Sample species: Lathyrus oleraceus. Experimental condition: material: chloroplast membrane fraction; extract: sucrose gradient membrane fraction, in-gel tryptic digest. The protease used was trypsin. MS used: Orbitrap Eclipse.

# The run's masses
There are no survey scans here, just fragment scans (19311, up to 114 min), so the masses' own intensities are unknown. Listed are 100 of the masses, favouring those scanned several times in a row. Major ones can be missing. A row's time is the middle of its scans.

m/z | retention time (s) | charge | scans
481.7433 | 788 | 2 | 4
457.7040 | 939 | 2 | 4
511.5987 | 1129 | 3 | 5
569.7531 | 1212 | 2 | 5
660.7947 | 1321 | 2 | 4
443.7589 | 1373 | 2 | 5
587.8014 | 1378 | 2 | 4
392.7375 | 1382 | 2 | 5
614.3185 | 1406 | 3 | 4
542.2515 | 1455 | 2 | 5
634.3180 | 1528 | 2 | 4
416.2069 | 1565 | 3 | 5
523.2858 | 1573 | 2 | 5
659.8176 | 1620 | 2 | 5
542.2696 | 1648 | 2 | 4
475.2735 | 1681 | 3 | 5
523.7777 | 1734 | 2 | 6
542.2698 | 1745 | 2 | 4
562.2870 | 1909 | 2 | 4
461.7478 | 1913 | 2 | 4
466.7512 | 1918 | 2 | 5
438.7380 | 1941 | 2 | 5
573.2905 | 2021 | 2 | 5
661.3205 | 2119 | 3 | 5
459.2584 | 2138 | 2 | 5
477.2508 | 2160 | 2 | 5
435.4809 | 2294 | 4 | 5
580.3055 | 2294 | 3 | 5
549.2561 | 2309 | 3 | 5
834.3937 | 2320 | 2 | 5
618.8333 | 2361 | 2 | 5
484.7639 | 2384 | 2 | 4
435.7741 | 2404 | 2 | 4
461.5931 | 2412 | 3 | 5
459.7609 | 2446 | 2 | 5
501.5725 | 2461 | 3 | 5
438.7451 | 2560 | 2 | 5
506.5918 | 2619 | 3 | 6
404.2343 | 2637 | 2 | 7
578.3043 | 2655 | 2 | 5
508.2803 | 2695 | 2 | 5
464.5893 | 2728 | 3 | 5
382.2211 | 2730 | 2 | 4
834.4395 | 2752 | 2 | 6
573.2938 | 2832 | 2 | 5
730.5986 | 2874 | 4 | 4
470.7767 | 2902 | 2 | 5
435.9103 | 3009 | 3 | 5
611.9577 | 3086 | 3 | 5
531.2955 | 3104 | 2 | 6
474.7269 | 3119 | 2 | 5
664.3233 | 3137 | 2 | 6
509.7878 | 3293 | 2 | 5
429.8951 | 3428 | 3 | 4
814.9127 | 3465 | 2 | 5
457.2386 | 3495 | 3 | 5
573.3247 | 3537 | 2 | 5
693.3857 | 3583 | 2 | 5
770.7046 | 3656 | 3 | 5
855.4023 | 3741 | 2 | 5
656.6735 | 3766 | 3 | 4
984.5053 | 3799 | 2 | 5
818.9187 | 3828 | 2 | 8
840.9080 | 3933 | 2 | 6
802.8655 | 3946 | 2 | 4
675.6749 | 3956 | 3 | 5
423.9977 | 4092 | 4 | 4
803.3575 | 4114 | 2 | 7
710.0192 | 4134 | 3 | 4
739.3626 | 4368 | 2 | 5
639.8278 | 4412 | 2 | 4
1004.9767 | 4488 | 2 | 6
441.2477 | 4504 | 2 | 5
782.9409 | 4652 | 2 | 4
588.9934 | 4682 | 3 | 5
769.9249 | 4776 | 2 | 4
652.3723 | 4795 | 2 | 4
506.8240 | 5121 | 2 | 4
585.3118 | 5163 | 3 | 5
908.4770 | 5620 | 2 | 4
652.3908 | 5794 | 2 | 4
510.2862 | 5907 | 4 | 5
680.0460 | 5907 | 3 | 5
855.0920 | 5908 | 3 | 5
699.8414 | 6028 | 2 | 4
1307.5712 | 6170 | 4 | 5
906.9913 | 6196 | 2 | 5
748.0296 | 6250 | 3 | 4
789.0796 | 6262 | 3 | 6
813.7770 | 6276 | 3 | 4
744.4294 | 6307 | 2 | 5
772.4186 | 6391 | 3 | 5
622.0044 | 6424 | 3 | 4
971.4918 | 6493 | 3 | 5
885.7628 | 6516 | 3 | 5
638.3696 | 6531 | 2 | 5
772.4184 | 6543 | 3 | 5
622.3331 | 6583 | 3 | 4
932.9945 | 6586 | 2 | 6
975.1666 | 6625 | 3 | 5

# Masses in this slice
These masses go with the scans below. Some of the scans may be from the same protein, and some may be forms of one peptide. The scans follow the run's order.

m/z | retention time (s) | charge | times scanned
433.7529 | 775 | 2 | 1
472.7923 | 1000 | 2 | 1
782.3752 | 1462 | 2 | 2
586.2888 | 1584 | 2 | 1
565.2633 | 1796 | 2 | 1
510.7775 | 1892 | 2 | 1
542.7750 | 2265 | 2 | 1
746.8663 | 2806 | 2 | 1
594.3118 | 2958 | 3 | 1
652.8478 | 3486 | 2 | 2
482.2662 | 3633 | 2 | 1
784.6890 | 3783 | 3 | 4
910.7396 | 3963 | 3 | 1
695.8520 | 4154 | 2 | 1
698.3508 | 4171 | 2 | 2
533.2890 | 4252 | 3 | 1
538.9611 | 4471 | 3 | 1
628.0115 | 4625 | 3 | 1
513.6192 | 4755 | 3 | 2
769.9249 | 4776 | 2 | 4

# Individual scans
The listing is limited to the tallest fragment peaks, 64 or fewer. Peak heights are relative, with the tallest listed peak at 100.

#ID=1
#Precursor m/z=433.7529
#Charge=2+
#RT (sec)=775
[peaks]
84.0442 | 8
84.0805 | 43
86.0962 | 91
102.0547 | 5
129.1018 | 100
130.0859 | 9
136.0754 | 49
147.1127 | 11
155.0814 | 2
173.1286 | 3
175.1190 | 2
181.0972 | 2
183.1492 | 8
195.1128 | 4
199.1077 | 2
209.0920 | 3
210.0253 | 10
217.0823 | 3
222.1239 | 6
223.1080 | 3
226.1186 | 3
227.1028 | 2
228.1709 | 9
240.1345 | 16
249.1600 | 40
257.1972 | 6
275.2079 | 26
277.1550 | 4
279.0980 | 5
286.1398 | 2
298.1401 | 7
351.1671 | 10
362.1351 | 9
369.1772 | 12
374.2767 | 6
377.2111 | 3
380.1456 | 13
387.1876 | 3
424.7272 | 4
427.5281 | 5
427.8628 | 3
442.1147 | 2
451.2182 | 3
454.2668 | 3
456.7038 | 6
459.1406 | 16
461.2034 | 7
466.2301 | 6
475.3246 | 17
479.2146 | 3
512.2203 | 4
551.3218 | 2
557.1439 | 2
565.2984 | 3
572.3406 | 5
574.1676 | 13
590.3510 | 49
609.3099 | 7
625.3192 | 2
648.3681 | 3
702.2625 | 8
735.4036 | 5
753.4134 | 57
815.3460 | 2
Explained peaks: y1+ = 147.1127, y2+ = 275.2079, y3+ = 374.2767, y4+ = 475.3246, y5+ = 590.3510, y6+ = 753.4134, y6++ = 377.2111, b2+ = 277.1550, y1-H2O+ = 129.1018, y1-NH3+ = 130.0859, y2-H2O+ = 257.1972, y5-H2O+ = 572.3406, y6-H2O+ = 735.4036, a2+ = 249.1600, internal-DT = 217.0823, internal-VK = 228.1709, internal-YD = 279.0980, internal-YDT-H2O = 362.1351, internal-YDT = 380.1456, internal-YDTV = 479.2146, K-NH3 immonium = 84.0805, L/I immonium = 86.0962, Y immonium = 136.0754
Candidates:
#1 IYDTVKK (0.99)
Source protein: Uroporphyrinogen decarboxylase (KIW84_053866, A0A9D4WWA2)

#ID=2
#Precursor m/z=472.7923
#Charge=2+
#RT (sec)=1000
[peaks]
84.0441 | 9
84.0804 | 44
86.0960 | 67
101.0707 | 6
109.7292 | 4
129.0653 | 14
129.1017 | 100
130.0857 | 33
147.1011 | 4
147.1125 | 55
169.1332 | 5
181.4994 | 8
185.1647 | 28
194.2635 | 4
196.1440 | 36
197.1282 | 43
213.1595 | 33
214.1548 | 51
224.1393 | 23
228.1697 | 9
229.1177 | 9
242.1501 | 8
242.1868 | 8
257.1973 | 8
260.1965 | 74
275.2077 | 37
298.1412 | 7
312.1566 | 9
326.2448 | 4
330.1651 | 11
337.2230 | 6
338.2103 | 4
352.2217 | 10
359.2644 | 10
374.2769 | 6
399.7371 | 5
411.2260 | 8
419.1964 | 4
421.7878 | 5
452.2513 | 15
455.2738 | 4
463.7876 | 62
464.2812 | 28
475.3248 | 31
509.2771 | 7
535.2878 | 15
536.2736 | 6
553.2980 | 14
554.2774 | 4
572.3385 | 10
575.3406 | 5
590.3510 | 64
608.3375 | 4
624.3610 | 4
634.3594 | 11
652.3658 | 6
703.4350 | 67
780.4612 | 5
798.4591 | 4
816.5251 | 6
Explained peaks: y1+ = 147.1125, y2+ = 275.2077, y3+ = 374.2769, y4+ = 475.3248, y5+ = 590.3510, y6+ = 703.4350, y6++ = 352.2217, y7+ = 816.5251, b2+ = 242.1501, b7++ = 399.7371, y1-H2O+ = 129.1017, y1-NH3+ = 130.0857, y2-H2O+ = 257.1973, y5-H2O+ = 572.3385, b2-H2O+ = 224.1393, b3-H2O+ = 337.2230, b3-NH3+ = 338.2103, b4-H2O+ = 452.2513, b5-H2O+ = 553.2980, b5-NH3+ = 554.2774, b6-H2O+ = 652.3658, b7-H2O+ = 780.4612, a1+ = 101.0707, a2+ = 214.1548, p-H2O++ = 463.7876, p-NH3++ = 464.2812, internal-VK = 228.1697, internal-ID = 229.1177, internal-IDT-H2O = 312.1566, internal-IDT = 330.1651, Q-NH3 immonium = 84.0441, K-NH3 immonium = 84.0804, L/I immonium = 86.0960
Candidates:
#1 QIIDTVKK (0.99)
Source protein: Uroporphyrinogen decarboxylase (KIW84_053866, A0A9D4WWA2)

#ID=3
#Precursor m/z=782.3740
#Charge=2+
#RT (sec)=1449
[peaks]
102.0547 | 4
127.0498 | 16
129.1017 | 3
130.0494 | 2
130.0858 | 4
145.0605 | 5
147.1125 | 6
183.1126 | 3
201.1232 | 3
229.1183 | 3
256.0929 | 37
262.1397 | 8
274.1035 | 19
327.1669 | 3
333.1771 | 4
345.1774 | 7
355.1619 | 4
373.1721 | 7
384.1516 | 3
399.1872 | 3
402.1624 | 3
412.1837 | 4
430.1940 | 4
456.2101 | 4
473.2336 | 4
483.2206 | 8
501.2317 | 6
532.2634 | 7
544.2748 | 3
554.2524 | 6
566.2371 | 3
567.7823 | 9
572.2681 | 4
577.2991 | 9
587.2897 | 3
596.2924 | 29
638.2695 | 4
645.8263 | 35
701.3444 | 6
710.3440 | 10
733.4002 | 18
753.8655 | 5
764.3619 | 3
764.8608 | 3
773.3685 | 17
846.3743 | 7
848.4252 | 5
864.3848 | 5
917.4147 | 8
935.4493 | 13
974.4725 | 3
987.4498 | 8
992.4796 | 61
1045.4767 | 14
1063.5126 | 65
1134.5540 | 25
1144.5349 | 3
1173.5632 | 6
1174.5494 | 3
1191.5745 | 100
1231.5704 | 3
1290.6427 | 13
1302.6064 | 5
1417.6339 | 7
Explained peaks: y1+ = 147.1125, y2+ = 262.1397, y3+ = 333.1771, y5+ = 577.2991, y6+ = 733.4002, y7+ = 848.4252, y9+ = 992.4796, y10+ = 1063.5126, y10++ = 532.2634, y11+ = 1134.5540, y11++ = 567.7823, y12+ = 1191.5745, y12++ = 596.2924, y13+ = 1290.6427, y13++ = 645.8263, y14++ = 710.3440, y15++ = 753.8655, b2+ = 145.0605, b3+ = 274.1035, b4+ = 373.1721, b5+ = 430.1940, b6+ = 501.2317, b7+ = 572.2681, b11+ = 987.4498, b13+ = 1231.5704, b14+ = 1302.6064, b15+ = 1417.6339, y1-H2O+ = 129.1017, y1-NH3+ = 130.0858, y9-H2O+ = 974.4725, y12-H2O+ = 1173.5632, y12-NH3+ = 1174.5494, y12-H2O++ = 587.2897, y14-H2O++ = 701.3444, b2-H2O+ = 127.0498, b3-H2O+ = 256.0929, b4-H2O+ = 355.1619, b5-H2O+ = 412.1837, b6-H2O+ = 483.2206, b7-H2O+ = 554.2524, a4+ = 345.1774, a6+ = 473.2336, a7+ = 544.2748, p-H2O++ = 773.3685, internal-EV-CO = 201.1232, internal-EV = 229.1183, E immonium = 102.0547
Candidates:
#1 GSEVGAAGSDRPFADK (0.99)
Source protein: Homogentisate phytyltransferase 2 (KIW84_062457, A0A9D4W552)

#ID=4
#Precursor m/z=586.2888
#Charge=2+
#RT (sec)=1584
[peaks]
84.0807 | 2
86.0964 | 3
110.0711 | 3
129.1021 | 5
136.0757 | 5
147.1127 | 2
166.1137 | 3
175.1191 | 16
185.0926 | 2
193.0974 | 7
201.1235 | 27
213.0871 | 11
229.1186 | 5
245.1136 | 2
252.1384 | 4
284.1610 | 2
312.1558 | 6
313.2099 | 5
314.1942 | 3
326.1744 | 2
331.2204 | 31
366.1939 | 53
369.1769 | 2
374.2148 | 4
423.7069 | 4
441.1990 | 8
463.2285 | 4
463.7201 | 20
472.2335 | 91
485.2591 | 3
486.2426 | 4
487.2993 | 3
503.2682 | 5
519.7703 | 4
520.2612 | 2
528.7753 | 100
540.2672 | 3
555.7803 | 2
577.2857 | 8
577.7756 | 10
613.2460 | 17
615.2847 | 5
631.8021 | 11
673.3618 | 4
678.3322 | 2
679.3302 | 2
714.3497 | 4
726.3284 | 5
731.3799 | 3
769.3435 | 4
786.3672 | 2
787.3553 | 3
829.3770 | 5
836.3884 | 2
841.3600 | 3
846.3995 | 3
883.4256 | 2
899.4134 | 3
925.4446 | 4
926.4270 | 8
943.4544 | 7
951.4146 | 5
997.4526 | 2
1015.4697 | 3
Explained peaks: y1+ = 175.1191, y2+ = 331.2204, y4+ = 503.2682, y6+ = 731.3799, y6++ = 366.1939, y7+ = 846.3995, y7++ = 423.7069, y8+ = 943.4544, y8++ = 472.2335, y9++ = 528.7753, b2+ = 229.1186, b3+ = 326.1744, b4+ = 441.1990, b5+ = 540.2672, b7+ = 726.3284, b8+ = 841.3600, b9+ = 997.4526, y2-H2O+ = 313.2099, y2-NH3+ = 314.1942, y4-H2O+ = 485.2591, y4-NH3+ = 486.2426, y5-NH3+ = 615.2847, y6-NH3+ = 714.3497, y7-NH3+ = 829.3770, y8-H2O+ = 925.4446, y8-NH3+ = 926.4270, y8-H2O++ = 463.2285, y8-NH3++ = 463.7201, y9-H2O++ = 519.7703, y9-NH3++ = 520.2612, a2+ = 201.1235, p-H2O++ = 577.2857, p-NH3++ = 577.7756, internal-PD-CO = 185.0926, internal-PD = 213.0871, internal-PDV = 312.1558, internal-PDVEGD = 613.2460, L/I immonium = 86.0964
Candidates:
#1 DLPDVEGDRR (0.99)
Source protein: Homogentisate phytyltransferase 2 (KIW84_062457, A0A9D4W552)

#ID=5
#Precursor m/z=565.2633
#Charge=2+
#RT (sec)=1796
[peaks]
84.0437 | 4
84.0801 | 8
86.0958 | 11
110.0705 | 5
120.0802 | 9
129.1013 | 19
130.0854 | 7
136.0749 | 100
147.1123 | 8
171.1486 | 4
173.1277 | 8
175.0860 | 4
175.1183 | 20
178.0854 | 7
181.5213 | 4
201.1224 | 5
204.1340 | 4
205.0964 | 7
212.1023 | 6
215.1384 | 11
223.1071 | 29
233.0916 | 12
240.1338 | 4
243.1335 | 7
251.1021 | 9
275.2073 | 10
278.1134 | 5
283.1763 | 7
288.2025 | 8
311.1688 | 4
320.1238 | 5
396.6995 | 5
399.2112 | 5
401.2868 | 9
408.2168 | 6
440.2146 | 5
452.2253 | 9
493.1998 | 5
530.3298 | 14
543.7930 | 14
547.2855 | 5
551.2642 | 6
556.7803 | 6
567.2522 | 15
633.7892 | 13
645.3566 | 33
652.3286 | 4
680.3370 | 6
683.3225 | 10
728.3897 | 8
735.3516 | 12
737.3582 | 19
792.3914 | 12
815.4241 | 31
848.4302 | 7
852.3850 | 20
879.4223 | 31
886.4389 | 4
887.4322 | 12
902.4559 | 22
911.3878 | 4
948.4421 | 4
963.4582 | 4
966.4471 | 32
Explained peaks: y1+ = 175.1183, y2+ = 288.2025, y3+ = 401.2868, y4+ = 530.3298, y5+ = 645.3566, y6+ = 792.3914, y6++ = 396.6995, y7+ = 879.4223, y7++ = 440.2146, y8+ = 966.4471, b2+ = 251.1021, y6-CH4SO+ = 728.3897, y7-CH4SO+ = 815.4241, y7-CH4SO++ = 408.2168, y8-CH4SO+ = 902.4559, y8-H2O+ = 948.4421, b2-H2O+ = 233.0916, b3-H2O+ = 320.1238, a2+ = 223.1071, internal-EI-CO = 215.1384, internal-EI = 243.1335, E-H2O immonium = 84.0437, L/I immonium = 86.0958, Y immonium = 136.0749
Candidates:
#1 YSSM[+15.9949]DEIIR (0.99)
Source protein: Rab-GAP TBC domain-containing protein (KIW84_061009, A0A9D5A639)

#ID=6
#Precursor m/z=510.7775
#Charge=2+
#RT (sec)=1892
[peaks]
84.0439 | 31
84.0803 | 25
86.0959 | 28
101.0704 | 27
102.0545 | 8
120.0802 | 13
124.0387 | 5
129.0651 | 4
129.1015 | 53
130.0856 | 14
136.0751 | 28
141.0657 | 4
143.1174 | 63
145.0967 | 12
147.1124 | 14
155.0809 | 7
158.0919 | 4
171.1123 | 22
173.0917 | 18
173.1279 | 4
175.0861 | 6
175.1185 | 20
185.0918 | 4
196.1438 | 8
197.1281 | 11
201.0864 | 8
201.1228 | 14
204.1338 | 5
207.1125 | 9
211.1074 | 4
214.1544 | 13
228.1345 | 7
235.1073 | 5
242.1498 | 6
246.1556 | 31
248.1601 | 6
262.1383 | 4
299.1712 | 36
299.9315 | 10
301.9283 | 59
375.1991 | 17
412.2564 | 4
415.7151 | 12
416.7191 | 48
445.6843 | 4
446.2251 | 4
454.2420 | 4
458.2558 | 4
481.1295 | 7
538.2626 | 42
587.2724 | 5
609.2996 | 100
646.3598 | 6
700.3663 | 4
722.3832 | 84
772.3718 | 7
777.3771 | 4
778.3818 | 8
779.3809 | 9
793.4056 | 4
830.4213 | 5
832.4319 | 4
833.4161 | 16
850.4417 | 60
Explained peaks: y1+ = 175.1185, y2+ = 246.1556, y3+ = 375.1991, y4+ = 538.2626, y5+ = 609.2996, y6+ = 722.3832, y7+ = 850.4417, b2+ = 171.1123, b3+ = 299.1712, b4+ = 412.2564, b6+ = 646.3598, y1-NH3+ = 158.0919, y7-H2O+ = 832.4319, y7-NH3+ = 833.4161, y7-H2O++ = 416.7191, a2+ = 143.1174, internal-EA-CO = 173.0917, internal-EA = 201.0864, internal-AY-CO = 207.1125, internal-QI-CO = 214.1544, internal-VQ = 228.1345, internal-AY = 235.1073, internal-QI = 242.1498, E-H2O immonium = 84.0439, L/I immonium = 86.0959, Q immonium = 101.0704, E immonium = 102.0545, Y immonium = 136.0751
Candidates:
#1 AVQIAYEAR (0.99)
Source protein: 4-hydroxy-3-methylbut-2-enyl diphosphate reductase (KIW84_074348, A0A9D4VR84)

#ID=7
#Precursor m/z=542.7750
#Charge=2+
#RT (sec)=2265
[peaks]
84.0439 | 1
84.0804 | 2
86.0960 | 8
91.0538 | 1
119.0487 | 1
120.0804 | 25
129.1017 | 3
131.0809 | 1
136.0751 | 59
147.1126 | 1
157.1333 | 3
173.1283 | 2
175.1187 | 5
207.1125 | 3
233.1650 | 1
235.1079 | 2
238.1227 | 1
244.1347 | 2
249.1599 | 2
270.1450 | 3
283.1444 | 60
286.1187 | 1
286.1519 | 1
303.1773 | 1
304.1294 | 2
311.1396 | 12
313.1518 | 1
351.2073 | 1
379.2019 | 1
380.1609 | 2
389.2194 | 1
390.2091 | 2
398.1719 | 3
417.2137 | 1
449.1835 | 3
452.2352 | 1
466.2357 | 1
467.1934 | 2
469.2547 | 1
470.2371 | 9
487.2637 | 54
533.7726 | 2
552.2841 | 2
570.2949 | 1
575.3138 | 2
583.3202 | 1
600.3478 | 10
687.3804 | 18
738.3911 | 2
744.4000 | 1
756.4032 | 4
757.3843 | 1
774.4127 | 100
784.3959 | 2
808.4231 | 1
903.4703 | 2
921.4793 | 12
Explained peaks: y1+ = 175.1187, y2+ = 303.1773, y3+ = 390.2091, y4+ = 487.2637, y4++ = 244.1347, y5+ = 600.3478, y6+ = 687.3804, y7+ = 774.4127, y8+ = 921.4793, b2+ = 311.1396, b3+ = 398.1719, y2-NH3+ = 286.1519, y4-H2O+ = 469.2547, y4-NH3+ = 470.2371, y5-NH3+ = 583.3202, y7-H2O+ = 756.4032, y7-NH3+ = 757.3843, y8-H2O+ = 903.4703, y8-H2O++ = 452.2352, b3-H2O+ = 380.1609, b4-H2O+ = 467.1934, a2+ = 283.1444, p-H2O++ = 533.7726, internal-FS-CO = 207.1125, internal-FS = 235.1079, internal-PSQ = 313.1518, Q-NH3 immonium = 84.0439, L/I immonium = 86.0960, F immonium = 120.0804, Y immonium = 136.0751
Candidates:
#1 YFSSLPSQR (0.99)
Source protein: AB hydrolase-1 domain-containing protein (KIW84_063530, A0A9D4WA28)

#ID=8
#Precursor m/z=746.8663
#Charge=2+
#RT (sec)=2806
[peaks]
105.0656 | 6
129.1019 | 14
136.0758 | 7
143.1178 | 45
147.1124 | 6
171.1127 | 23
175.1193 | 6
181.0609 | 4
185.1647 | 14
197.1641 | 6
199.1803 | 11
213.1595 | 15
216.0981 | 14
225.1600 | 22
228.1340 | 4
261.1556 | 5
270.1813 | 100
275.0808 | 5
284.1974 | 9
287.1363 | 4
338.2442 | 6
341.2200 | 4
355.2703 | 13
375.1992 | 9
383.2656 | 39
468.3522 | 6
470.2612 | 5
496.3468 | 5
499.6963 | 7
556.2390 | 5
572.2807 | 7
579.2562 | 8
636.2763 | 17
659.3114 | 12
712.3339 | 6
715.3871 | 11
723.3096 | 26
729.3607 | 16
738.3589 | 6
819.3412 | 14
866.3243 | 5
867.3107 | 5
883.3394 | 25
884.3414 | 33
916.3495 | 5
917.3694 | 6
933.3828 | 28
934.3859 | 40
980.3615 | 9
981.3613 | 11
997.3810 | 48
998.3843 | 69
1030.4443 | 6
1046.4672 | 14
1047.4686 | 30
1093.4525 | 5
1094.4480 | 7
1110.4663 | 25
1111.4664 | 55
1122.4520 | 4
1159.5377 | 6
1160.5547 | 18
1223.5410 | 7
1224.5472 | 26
Explained peaks: y1+ = 147.1124, y2+ = 261.1556, y3+ = 375.1992, y5+ = 579.2562, y6+ = 636.2763, y7+ = 723.3096, y8+ = 883.3394, y9+ = 997.3810, y10+ = 1110.4663, y11+ = 1223.5410, b2+ = 171.1127, b3+ = 270.1813, b4+ = 383.2656, b5+ = 496.3468, y1-H2O+ = 129.1019, y6-CH4SO+ = 572.2807, y7-CH4SO+ = 659.3114, y8-CH4SO+ = 819.3412, y9-CH4SO+ = 933.3828, y9-NH3+ = 980.3615, y10-CH4SO+ = 1046.4672, a2+ = 143.1178, a4+ = 355.2703, a5+ = 468.3522, p-NH3++ = 738.3589, internal-IV-CO = 185.1647, internal-IV = 213.1595, internal-LN = 228.1340, internal-NC[+57.0215] = 275.0808, internal-LLN = 341.2200
Candidates:
#1 GIVLLNC[+57.0215]SGGM[+15.9949]NNK (0.99)
Source protein: AB hydrolase-1 domain-containing protein (KIW84_063530, A0A9D4WA28)

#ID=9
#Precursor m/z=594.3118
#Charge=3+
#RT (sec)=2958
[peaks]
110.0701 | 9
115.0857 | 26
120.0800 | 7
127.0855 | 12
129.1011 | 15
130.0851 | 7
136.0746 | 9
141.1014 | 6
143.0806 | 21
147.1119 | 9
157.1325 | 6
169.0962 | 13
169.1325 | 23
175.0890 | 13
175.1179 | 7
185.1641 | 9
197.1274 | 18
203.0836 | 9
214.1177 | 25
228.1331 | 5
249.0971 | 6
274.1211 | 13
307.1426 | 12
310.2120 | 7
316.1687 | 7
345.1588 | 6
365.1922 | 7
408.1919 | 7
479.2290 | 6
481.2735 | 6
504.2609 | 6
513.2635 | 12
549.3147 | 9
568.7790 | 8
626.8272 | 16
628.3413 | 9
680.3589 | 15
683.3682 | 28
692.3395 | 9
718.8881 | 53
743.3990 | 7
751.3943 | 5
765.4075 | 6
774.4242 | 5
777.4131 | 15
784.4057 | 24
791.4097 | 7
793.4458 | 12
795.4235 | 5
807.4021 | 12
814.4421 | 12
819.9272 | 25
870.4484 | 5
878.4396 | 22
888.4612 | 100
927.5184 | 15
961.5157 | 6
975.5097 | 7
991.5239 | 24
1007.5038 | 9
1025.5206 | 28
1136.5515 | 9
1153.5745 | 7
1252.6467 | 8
Explained peaks: y1+ = 147.1119, y2+ = 307.1426, y3+ = 408.1919, y4+ = 479.2290, y6+ = 692.3395, y7+ = 791.4097, y8+ = 888.4612, y9+ = 1025.5206, y9++ = 513.2635, y10+ = 1153.5745, y11+ = 1252.6467, y11++ = 626.8272, y12++ = 683.3682, y13++ = 718.8881, y14++ = 784.4057, y15++ = 819.9272, b2+ = 143.0806, b3+ = 214.1177, b4+ = 345.1588, y1-H2O+ = 129.1011, y1-NH3+ = 130.0851, y8-H2O+ = 870.4484, y9-H2O+ = 1007.5038, y9-H2O++ = 504.2609, y10-NH3+ = 1136.5515, y10-NH3++ = 568.7790, a2+ = 115.0857, internal-PV-CO = 169.1325, internal-AM-CO = 175.0890, internal-PV = 197.1274, internal-AM = 203.0836, internal-VQ = 228.1331, internal-AAM = 274.1211, internal-MAL = 316.1687, internal-VQH = 365.1922, internal-PVVNA = 481.2735, H immonium = 110.0701
Candidates:
#1 AAAMALVQHPVVNATC[+57.0215]K (0.99)
Source protein: Dihydrolipoamide acetyltransferase component of pyruvate dehydrogenase complex (KIW84_066128, A0A9D4WGX6)

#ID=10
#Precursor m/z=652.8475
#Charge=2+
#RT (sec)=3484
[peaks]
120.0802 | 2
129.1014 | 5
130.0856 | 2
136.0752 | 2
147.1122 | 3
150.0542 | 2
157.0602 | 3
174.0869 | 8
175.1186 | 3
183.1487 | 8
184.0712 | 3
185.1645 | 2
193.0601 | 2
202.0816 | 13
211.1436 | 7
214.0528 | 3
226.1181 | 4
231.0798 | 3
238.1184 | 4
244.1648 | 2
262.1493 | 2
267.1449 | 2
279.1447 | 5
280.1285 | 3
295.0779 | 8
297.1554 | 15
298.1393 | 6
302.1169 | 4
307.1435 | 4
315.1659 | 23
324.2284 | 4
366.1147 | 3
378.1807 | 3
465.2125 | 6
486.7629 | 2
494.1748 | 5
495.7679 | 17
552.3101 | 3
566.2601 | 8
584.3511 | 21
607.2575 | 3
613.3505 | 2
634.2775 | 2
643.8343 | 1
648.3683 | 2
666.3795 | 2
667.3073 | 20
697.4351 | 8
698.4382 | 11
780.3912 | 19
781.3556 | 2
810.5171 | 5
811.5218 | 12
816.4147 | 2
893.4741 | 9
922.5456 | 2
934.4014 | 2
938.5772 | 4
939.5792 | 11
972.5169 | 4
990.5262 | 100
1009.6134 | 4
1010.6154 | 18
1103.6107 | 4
Explained peaks: y1+ = 147.1122, y2+ = 307.1435, y3+ = 378.1807, y4+ = 465.2125, y5+ = 566.2601, y6+ = 667.3073, y7+ = 780.3912, y8+ = 893.4741, y9+ = 990.5262, y9++ = 495.7679, y10+ = 1103.6107, y10++ = 552.3101, b2+ = 202.0816, b3+ = 315.1659, y1-H2O+ = 129.1014, y1-NH3+ = 130.0856, y9-H2O+ = 972.5169, y9-H2O++ = 486.7629, b2-H2O+ = 184.0712, b3-H2O+ = 297.1554, b3-NH3+ = 298.1393, a2+ = 174.0869, internal-LP-CO = 183.1487, internal-LP = 211.1436, internal-LPL = 324.2284, internal-PLLTTS = 613.3505
Candidates:
#1 NSLPLLTTSAC[+57.0215]K (0.99)
Source protein: Cadmium-induced protein AS8 (KIW84_043287, A0A9D5ATT0)

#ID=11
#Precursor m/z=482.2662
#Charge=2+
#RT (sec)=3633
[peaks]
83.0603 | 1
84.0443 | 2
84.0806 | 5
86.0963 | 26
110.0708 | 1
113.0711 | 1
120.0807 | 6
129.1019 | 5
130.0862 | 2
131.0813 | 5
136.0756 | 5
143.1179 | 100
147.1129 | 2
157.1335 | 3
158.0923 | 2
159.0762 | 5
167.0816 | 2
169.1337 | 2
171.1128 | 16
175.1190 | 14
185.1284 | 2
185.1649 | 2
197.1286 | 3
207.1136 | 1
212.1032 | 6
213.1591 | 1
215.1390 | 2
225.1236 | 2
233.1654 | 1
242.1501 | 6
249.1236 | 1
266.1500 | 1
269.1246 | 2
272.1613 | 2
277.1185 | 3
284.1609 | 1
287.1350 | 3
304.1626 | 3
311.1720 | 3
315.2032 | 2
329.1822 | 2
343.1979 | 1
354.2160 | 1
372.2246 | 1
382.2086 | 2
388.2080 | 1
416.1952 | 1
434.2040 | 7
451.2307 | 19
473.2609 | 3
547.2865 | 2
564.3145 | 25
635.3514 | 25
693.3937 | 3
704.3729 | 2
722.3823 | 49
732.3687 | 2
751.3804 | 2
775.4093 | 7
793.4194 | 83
Explained peaks: y1+ = 175.1190, y2+ = 304.1626, y3+ = 451.2307, y4+ = 564.3145, y5+ = 635.3514, y6+ = 722.3823, y7+ = 793.4194, b2+ = 171.1128, b3+ = 242.1501, b4+ = 329.1822, y1-NH3+ = 158.0923, y2-NH3+ = 287.1350, y3-NH3+ = 434.2040, y4-NH3+ = 547.2865, y6-H2O+ = 704.3729, y7-H2O+ = 775.4093, y7-H2O++ = 388.2080, b4-H2O+ = 311.1720, b5-H2O+ = 382.2086, a2+ = 143.1179, p-H2O++ = 473.2609, internal-AS-CO = 131.0813, internal-IA-CO = 157.1335, internal-AS = 159.0762, internal-IA = 185.1284, internal-FE-CO = 249.1236, internal-IAS = 272.1613, internal-FE = 277.1185, internal-IASA = 343.1979, E-H2O immonium = 84.0443, L/I immonium = 86.0963, F immonium = 120.0807
Candidates:
#1 GIASAIFER (0.99)
Source protein: AB hydrolase-1 domain-containing protein (KIW84_063530, A0A9D4WA28)

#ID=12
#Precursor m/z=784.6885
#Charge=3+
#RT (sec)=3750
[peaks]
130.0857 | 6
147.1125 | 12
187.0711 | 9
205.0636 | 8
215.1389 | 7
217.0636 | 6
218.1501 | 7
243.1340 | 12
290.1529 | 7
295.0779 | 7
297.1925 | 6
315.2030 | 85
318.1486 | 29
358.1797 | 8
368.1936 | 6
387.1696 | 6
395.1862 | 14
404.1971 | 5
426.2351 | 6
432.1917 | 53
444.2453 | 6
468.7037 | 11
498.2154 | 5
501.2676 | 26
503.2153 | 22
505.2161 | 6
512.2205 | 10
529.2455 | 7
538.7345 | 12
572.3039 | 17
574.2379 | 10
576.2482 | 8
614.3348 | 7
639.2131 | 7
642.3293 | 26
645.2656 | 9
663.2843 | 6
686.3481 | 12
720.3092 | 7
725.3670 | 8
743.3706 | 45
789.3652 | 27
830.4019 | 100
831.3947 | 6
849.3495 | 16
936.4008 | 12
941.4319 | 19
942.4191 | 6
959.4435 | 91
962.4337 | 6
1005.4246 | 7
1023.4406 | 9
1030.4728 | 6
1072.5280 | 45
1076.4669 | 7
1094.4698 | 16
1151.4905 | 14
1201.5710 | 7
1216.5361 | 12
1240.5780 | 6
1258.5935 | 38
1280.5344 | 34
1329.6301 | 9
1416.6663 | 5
Explained peaks: no ion series assigned
Candidates: not identified

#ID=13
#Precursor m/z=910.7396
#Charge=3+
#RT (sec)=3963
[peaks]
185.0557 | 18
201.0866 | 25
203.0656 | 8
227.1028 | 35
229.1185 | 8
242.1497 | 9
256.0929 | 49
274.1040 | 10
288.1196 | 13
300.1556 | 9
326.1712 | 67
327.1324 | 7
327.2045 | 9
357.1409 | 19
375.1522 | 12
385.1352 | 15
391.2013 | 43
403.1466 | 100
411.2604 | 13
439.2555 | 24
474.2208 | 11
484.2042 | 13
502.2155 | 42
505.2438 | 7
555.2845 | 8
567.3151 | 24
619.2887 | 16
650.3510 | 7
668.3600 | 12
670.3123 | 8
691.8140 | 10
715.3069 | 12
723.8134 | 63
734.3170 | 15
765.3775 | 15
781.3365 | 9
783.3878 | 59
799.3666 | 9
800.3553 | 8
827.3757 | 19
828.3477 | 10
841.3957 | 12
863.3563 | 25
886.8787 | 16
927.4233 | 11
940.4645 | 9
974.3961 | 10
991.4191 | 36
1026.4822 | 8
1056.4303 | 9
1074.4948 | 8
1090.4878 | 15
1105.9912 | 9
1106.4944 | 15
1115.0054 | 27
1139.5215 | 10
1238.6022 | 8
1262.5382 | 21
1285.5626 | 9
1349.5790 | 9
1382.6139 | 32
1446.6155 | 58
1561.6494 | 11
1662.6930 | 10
Explained peaks: y3+ = 391.2013, y4+ = 505.2438, y5+ = 619.2887, y6+ = 734.3170, y7+ = 863.3563, y8+ = 991.4191, y9+ = 1090.4878, y11+ = 1262.5382, y12+ = 1349.5790, y13+ = 1446.6155, y13++ = 723.8134, y14+ = 1561.6494, y15+ = 1662.6930, y20++ = 1115.0054, b2+ = 203.0656, b3+ = 274.1040, b4+ = 403.1466, b5+ = 502.2155, b8+ = 827.3757, b9+ = 940.4645, y3-CH4SO+ = 327.2045, y6-CH4SO+ = 670.3123, y8-CH4SO+ = 927.4233, y8-NH3+ = 974.3961, y9-CH4SO+ = 1026.4822, y12-CH4SO+ = 1285.5626, y13-CH4SO+ = 1382.6139, y13-CH4SO++ = 691.8140, y13-NH3++ = 715.3069, y16-H2O++ = 886.8787, y20-H2O++ = 1105.9912, y20-NH3++ = 1106.4944, b2-H2O+ = 185.0557, b3-H2O+ = 256.0929, b4-H2O+ = 385.1352, b5-H2O+ = 484.2042, a4+ = 375.1522, a5+ = 474.2208, internal-AE = 201.0866, internal-PE = 227.1028, internal-EV = 229.1185, internal-IQ = 242.1497, internal-SAE = 288.1196, internal-AEV = 300.1556, internal-EVP = 326.1712, internal-DPSG = 357.1409, internal-PEVI = 439.2555, internal-PEVIQ = 567.3151, internal-PEVIQT = 668.3600
Candidates:
#1 DSAEVPEVIQTDPSGDVQEDNNPM[+15.9949]K (0.99)
Source protein: Rab-GAP TBC domain-containing protein (KIW84_061009, A0A9D5A639)

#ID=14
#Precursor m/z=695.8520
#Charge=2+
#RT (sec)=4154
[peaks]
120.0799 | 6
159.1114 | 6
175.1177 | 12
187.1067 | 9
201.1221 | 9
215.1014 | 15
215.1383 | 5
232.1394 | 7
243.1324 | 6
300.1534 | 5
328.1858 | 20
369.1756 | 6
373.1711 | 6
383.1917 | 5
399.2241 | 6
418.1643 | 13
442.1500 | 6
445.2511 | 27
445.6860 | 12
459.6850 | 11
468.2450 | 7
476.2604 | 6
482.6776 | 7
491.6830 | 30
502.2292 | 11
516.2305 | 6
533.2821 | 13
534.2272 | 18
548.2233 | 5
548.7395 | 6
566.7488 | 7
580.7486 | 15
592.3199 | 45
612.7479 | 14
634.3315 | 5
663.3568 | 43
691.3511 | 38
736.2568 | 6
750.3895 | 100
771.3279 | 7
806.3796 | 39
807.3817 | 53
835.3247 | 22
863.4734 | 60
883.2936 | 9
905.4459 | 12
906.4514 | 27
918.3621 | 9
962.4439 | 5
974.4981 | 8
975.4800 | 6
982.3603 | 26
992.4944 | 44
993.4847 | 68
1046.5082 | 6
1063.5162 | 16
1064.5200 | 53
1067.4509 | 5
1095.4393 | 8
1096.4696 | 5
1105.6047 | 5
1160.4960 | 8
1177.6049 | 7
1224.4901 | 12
Explained peaks: y1+ = 175.1177, y2+ = 232.1394, y4+ = 476.2604, y5+ = 533.2821, y6+ = 634.3315, y7+ = 691.3511, y8+ = 806.3796, y9+ = 905.4459, y11+ = 1063.5162, b2+ = 215.1014, b3+ = 328.1858, b4+ = 399.2241, b5-H2O+ = 468.2450, a2+ = 187.1067, internal-DIA = 300.1534, internal-ASVN[+0.9840] = 373.1711, F immonium = 120.0799
Candidates:
#1 VDIASVN[+0.9840]GTGPFGR (0.99)
Source protein: Dihydrolipoamide acetyltransferase component of pyruvate dehydrogenase complex (KIW84_066128, A0A9D4WGX6)

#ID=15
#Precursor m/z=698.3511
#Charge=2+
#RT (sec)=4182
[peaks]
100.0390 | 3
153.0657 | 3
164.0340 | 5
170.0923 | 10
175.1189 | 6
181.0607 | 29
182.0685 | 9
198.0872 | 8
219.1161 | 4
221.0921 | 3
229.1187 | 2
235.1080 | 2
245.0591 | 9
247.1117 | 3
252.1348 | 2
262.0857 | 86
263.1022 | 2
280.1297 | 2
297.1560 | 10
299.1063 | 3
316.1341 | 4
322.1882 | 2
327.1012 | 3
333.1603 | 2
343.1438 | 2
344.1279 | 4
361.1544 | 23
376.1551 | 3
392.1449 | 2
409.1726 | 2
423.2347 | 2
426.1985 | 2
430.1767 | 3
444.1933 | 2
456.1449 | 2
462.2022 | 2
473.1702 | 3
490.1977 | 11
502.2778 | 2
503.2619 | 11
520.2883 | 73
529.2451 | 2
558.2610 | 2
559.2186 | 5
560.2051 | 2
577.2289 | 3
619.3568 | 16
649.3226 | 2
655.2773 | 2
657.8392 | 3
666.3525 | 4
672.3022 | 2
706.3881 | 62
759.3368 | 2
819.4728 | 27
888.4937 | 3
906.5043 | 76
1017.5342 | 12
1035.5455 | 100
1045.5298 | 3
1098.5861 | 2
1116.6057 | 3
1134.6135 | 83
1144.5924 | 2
Explained peaks: y1+ = 175.1189, y2+ = 322.1882, y3+ = 423.2347, y4+ = 520.2883, y5+ = 619.3568, y6+ = 706.3881, y7+ = 819.4728, y8+ = 906.5043, y9+ = 1035.5455, y10+ = 1134.6135, b2+ = 262.0857, b3+ = 361.1544, b4+ = 490.1977, b5+ = 577.2289, y4-H2O+ = 502.2778, y4-NH3+ = 503.2619, y8-H2O+ = 888.4937, y9-H2O+ = 1017.5342, y10-H2O+ = 1116.6057, b2-CH4SO+ = 198.0872, b2-NH3+ = 245.0591, b3-CH4SO+ = 297.1560, b3-H2O+ = 343.1438, b3-NH3+ = 344.1279, b4-CH4SO+ = 426.1985, b4-NH3+ = 473.1702, b5-H2O+ = 559.2186, b5-NH3+ = 560.2051, b6-H2O+ = 672.3022, b7-H2O+ = 759.3368, a3+ = 333.1603, a4+ = 462.2022, p-CH4SO++ = 666.3525, internal-M[+15.9949]V-CO = 219.1161, internal-VE = 229.1187, internal-M[+15.9949]V = 247.1117, internal-M[+15.9949]VE = 376.1551
Candidates:
#1 NM[+15.9949]VESLSVPTFR (0.99)
Source protein: Dihydrolipoamide acetyltransferase component of pyruvate dehydrogenase complex (KIW84_066128, A0A9D4WGX6)

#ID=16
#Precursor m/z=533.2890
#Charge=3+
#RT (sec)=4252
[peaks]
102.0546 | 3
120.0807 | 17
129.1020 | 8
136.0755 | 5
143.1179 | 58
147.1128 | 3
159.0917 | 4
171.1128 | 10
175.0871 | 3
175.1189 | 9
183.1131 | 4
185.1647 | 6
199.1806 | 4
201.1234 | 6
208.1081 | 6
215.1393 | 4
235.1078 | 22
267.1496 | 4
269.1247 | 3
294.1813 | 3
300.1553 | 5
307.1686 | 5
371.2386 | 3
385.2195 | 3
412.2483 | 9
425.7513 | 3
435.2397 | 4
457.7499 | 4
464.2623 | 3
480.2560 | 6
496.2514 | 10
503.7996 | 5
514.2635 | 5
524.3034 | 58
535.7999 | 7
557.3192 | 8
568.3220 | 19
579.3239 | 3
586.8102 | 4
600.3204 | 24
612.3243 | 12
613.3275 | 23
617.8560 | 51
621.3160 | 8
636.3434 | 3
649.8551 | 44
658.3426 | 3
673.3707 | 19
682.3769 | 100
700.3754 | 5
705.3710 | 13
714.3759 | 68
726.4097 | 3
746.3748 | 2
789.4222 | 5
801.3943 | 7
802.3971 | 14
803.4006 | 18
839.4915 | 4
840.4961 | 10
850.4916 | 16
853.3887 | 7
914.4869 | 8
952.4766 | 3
Explained peaks: y1+ = 175.1189, y3+ = 435.2397, y4+ = 621.3160, y7+ = 914.4869, y7++ = 457.7499, y8++ = 535.7999, y9++ = 600.3204, y10++ = 649.8551, y11++ = 714.3759, b2+ = 171.1128, b3+ = 300.1553, y3-CH4SO+ = 371.2386, y4-CH4SO+ = 557.3192, y7-CH4SO+ = 850.4916, y7-CH4SO++ = 425.7513, y8-CH4SO++ = 503.7996, y9-CH4SO++ = 568.3220, y10-CH4SO++ = 617.8560, y11-CH4SO++ = 682.3769, y11-H2O++ = 705.3710, a2+ = 143.1179, internal-PPV = 294.1813, internal-VER = 385.2195, internal-ERPP = 480.2560, internal-EVER = 514.2635, E immonium = 102.0546, W immonium = 159.0917
Candidates:
#1 GLEVERPPVWLM[+15.9949]R (0.99)
Source protein: Uroporphyrinogen decarboxylase (KIW84_053866, A0A9D4WWA2)

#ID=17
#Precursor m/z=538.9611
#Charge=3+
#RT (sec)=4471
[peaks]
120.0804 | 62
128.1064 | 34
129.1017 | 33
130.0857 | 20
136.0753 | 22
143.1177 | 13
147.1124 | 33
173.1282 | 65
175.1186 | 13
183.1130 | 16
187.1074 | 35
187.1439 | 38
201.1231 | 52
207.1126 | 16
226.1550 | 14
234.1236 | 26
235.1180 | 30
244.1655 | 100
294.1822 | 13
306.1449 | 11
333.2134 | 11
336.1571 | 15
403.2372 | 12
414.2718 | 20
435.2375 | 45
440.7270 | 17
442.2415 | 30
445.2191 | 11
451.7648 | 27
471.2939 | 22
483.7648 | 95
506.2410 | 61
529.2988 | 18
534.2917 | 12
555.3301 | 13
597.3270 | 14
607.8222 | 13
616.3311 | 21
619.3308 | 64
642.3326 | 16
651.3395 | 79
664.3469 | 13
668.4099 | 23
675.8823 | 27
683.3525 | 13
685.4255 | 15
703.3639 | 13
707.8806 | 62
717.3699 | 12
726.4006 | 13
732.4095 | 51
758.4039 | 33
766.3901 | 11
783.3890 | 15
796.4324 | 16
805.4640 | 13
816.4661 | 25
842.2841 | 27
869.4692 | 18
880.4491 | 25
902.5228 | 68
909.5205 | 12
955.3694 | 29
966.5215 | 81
Explained peaks: y1+ = 175.1186, y4+ = 506.2410, y5+ = 619.3308, y6+ = 732.4095, y7+ = 869.4692, y7++ = 435.2375, y8+ = 966.5215, y8++ = 483.7648, y9++ = 534.2917, y10++ = 607.8222, y11++ = 651.3395, y12++ = 707.8806, y13++ = 758.4039, b2+ = 201.1231, b8++ = 442.2415, y5-CH4SO+ = 555.3301, y6-CH4SO+ = 668.4099, y7-CH4SO++ = 403.2372, y8-CH4SO+ = 902.5228, y8-CH4SO++ = 451.7648, y11-H2O++ = 642.3326, y12-CH4SO++ = 675.8823, b2-H2O+ = 183.1130, a2+ = 173.1282, internal-PH = 235.1180, internal-SFT = 336.1571, F immonium = 120.0804
Candidates:
#1 VTISFTPHLIPM[+15.9949]SR (0.99)
Source protein: Probable N-acetyl-gamma-glutamyl-phosphate reductase, chloroplastic (KIW84_063014, A0A9D5A921)

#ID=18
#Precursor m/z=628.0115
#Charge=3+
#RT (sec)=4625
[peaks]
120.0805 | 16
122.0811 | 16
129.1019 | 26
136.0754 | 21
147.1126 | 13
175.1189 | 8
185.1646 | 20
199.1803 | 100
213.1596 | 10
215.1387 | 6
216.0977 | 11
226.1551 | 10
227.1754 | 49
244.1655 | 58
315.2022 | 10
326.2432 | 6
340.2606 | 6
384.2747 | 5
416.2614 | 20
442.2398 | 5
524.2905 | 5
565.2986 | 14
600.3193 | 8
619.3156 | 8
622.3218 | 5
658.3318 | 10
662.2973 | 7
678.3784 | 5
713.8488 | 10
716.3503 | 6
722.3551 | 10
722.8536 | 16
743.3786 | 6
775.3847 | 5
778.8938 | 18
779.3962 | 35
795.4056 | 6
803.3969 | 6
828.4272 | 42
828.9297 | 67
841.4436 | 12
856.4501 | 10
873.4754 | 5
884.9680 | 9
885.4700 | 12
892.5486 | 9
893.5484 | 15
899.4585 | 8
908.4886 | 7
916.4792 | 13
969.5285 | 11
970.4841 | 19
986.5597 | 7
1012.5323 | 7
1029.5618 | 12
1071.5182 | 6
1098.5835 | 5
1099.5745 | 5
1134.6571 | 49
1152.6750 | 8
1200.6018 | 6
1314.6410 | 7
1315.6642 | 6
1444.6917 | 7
Explained peaks: y1+ = 147.1126, y2+ = 244.1655, y3+ = 315.2022, y5+ = 565.2986, y6+ = 678.3784, y7+ = 841.4436, y8+ = 970.4841, y9+ = 1098.5835, y10++ = 600.3193, y11+ = 1314.6410, y12++ = 722.3551, y13++ = 778.8938, y14++ = 828.4272, y15++ = 884.9680, b2+ = 227.1754, b3+ = 326.2432, y1-H2O+ = 129.1019, y2-H2O+ = 226.1551, y12-NH3++ = 713.8488, a2+ = 199.1803, internal-IV-CO = 185.1646, internal-IV = 213.1596, Y immonium = 136.0754, y12++ 13C = 722.8536, y14++ 13C = 828.9297, y15++ 13C = 885.4700
Candidates:
#1 IIVLEDTKEYISYAPK (0.99)
Source protein: Peptide deformylase (KIW84_077053, A0A9D4VZQ5)

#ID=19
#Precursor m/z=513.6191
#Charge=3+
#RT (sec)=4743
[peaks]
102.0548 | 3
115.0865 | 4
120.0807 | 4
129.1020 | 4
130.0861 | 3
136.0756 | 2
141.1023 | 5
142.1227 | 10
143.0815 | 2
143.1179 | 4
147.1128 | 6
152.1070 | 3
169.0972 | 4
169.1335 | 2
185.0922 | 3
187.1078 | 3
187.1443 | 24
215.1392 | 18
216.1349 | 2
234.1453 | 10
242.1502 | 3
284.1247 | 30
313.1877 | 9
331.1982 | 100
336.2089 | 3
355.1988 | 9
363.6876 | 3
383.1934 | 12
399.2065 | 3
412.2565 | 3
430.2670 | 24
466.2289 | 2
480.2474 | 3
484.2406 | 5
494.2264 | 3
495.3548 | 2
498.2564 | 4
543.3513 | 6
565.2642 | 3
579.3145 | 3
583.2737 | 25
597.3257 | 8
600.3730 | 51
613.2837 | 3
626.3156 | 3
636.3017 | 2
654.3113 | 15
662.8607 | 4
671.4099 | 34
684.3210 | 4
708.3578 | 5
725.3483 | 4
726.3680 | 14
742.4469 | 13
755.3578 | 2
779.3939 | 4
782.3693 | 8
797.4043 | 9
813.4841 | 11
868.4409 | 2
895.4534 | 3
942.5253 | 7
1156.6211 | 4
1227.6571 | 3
Explained peaks: y1+ = 147.1128, y2+ = 234.1453, y3+ = 331.1982, y4+ = 430.2670, y5+ = 543.3513, y6+ = 600.3730, y7+ = 671.4099, y7++ = 336.2089, y8+ = 742.4469, y9+ = 813.4841, y10+ = 942.5253, y12+ = 1156.6211, y13+ = 1227.6571, y14++ = 662.8607, b2+ = 215.1392, b5+ = 498.2564, b6+ = 597.3257, b7+ = 726.3680, b8+ = 797.4043, b9+ = 868.4409, y1-H2O+ = 129.1020, y1-NH3+ = 130.0861, y2-H2O+ = 216.1349, y3-H2O+ = 313.1877, y4-H2O+ = 412.2565, b5-H2O+ = 480.2474, b6-H2O+ = 579.3145, b7-H2O+ = 708.3578, b8-H2O+ = 779.3939, a2+ = 187.1443, internal-AA-CO = 115.0865, internal-PA-CO = 141.1023, internal-AA = 143.0815, internal-PA = 169.0972, internal-PS = 185.0922, internal-AGI = 242.1502, internal-PAD = 284.1247, internal-PADV = 383.1934, internal-PADVEA = 583.2737, E immonium = 102.0548
Candidates:
#1 ITPADVEAAAGIVPSK (0.99)
Source protein: Dihydrolipoamide acetyltransferase component of pyruvate dehydrogenase complex (KIW84_066128, A0A9D4WGX6)

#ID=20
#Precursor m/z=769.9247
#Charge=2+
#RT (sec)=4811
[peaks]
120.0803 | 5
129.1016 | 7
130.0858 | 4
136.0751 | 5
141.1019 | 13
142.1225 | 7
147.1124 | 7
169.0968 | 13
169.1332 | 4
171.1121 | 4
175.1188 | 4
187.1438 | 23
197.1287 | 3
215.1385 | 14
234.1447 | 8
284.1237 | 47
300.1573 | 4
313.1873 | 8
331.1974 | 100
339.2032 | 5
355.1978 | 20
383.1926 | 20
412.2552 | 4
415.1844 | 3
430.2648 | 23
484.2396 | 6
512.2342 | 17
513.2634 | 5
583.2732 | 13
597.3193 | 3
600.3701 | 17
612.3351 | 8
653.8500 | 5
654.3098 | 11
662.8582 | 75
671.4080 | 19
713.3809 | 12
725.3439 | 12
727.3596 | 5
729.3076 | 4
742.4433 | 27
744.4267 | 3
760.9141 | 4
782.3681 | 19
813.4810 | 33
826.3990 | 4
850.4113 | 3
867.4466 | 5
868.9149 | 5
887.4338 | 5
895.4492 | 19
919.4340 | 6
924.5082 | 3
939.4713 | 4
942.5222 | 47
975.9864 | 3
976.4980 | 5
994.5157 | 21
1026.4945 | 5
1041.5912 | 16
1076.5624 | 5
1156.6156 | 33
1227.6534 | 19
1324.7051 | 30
Same neutral mass as scan 19, at another charge. Shared peaks include scan 19's y6+, y7+, y8+, y9+, y10+, y12+, y13+ and y14++.
Explained peaks: y1+ = 147.1124, y2+ = 234.1447, y3+ = 331.1974, y4+ = 430.2648, y6+ = 600.3701, y7+ = 671.4080, y8+ = 742.4433, y9+ = 813.4810, y10+ = 942.5222, y11+ = 1041.5912, y12+ = 1156.6156, y13+ = 1227.6534, y14+ = 1324.7051, y14++ = 662.8582, y15++ = 713.3809, b2+ = 215.1385, b6+ = 597.3193, b10+ = 939.4713, y1-H2O+ = 129.1016, y1-NH3+ = 130.0858, y3-H2O+ = 313.1873, y4-H2O+ = 412.2552, y10-H2O+ = 924.5082, y14-H2O++ = 653.8500, b2-H2O+ = 197.1287, a2+ = 187.1438, p-H2O++ = 760.9141, internal-PA-CO = 141.1019, internal-PA = 169.0968, internal-GI = 171.1121, internal-PAD = 284.1237, internal-VEA = 300.1573, internal-PADV = 383.1926, internal-ADVE = 415.1844, internal-PADVE = 512.2342, internal-PADVEA = 583.2732
Candidates:
#1 ITPADVEAAAGIVPSK (0.99)
Source protein: Dihydrolipoamide acetyltransferase component of pyruvate dehydrogenase complex (KIW84_066128, A0A9D4WGX6)

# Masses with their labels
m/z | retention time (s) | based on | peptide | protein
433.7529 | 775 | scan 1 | IYDTVKK | Uroporphyrinogen decarboxylase (A0A9D4WWA2)
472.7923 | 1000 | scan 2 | QIIDTVKK | Uroporphyrinogen decarboxylase (A0A9D4WWA2)
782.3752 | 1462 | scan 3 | GSEVGAAGSDRPFADK | Homogentisate phytyltransferase 2 (A0A9D4W552)
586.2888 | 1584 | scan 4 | DLPDVEGDRR | Homogentisate phytyltransferase 2 (A0A9D4W552)
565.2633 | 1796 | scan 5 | YSSM[+15.9949]DEIIR | Rab-GAP TBC domain-containing protein (A0A9D5A639)
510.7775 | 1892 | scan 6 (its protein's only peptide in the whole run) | AVQIAYEAR | 4-hydroxy-3-methylbut-2-enyl diphosphate reductase (A0A9D4VR84) (rests on one peptide)
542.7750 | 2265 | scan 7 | YFSSLPSQR | AB hydrolase-1 domain-containing protein (A0A9D4WA28)
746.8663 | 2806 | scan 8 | GIVLLNC[+57.0215]SGGM[+15.9949]NNK | AB hydrolase-1 domain-containing protein (A0A9D4WA28)
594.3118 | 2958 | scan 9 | AAAMALVQHPVVNATC[+57.0215]K | Dihydrolipoamide acetyltransferase component of pyruvate dehydrogenase complex (A0A9D4WGX6)
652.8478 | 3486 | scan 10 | NSLPLLTTSAC[+57.0215]K | Cadmium-induced protein AS8 (A0A9D5ATT0)
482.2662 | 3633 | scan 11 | GIASAIFER | AB hydrolase-1 domain-containing protein (A0A9D4WA28)
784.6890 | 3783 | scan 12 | no label | -
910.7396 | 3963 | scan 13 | DSAEVPEVIQTDPSGDVQEDNNPM[+15.9949]K | Rab-GAP TBC domain-containing protein (A0A9D5A639)
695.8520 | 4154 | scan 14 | VDIASVN[+0.9840]GTGPFGR | Dihydrolipoamide acetyltransferase component of pyruvate dehydrogenase complex (A0A9D4WGX6)
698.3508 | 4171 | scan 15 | NM[+15.9949]VESLSVPTFR | Dihydrolipoamide acetyltransferase component of pyruvate dehydrogenase complex (A0A9D4WGX6)
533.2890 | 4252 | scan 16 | GLEVERPPVWLM[+15.9949]R | Uroporphyrinogen decarboxylase (A0A9D4WWA2)
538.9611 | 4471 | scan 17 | VTISFTPHLIPM[+15.9949]SR | Probable N-acetyl-gamma-glutamyl-phosphate reductase, chloroplastic (A0A9D5A921)
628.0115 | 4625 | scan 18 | IIVLEDTKEYISYAPK | Peptide deformylase (A0A9D4VZQ5)
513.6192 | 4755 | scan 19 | ITPADVEAAAGIVPSK | Dihydrolipoamide acetyltransferase component of pyruvate dehydrogenase complex (A0A9D4WGX6)
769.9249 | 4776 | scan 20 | ITPADVEAAAGIVPSK | Dihydrolipoamide acetyltransferase component of pyruvate dehydrogenase complex (A0A9D4WGX6)

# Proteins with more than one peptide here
- Scans 1, 2 and 16: 3 peptides of Uroporphyrinogen decarboxylase (KIW84_053866, A0A9D4WWA2). These scans cover residues 53-65, 267-274 and 344-350 of its 385 residues.
- Scans 3 and 4: 2 peptides of Homogentisate phytyltransferase 2 (KIW84_062457, A0A9D4W552). These scans cover residues 74-89 and 285-294 of its 389 residues.
- Scans 5 and 13: 2 peptides of Rab-GAP TBC domain-containing protein (KIW84_061009, A0A9D5A639). These scans cover residues 287-311 and 586-594 of its 625 residues.
- Scans 7, 8 and 11: 3 peptides of AB hydrolase-1 domain-containing protein (KIW84_063530, A0A9D4WA28). These scans cover residues 229-242, 268-276 and 361-369 of its 406 residues.
- Scans 9, 14, 15, 19 and 20: 4 peptides of Dihydrolipoamide acetyltransferase component of pyruvate dehydrogenase complex (KIW84_066128, A0A9D4WGX6). These scans cover residues 200-229, 276-287 and 318-334 of its 482 residues.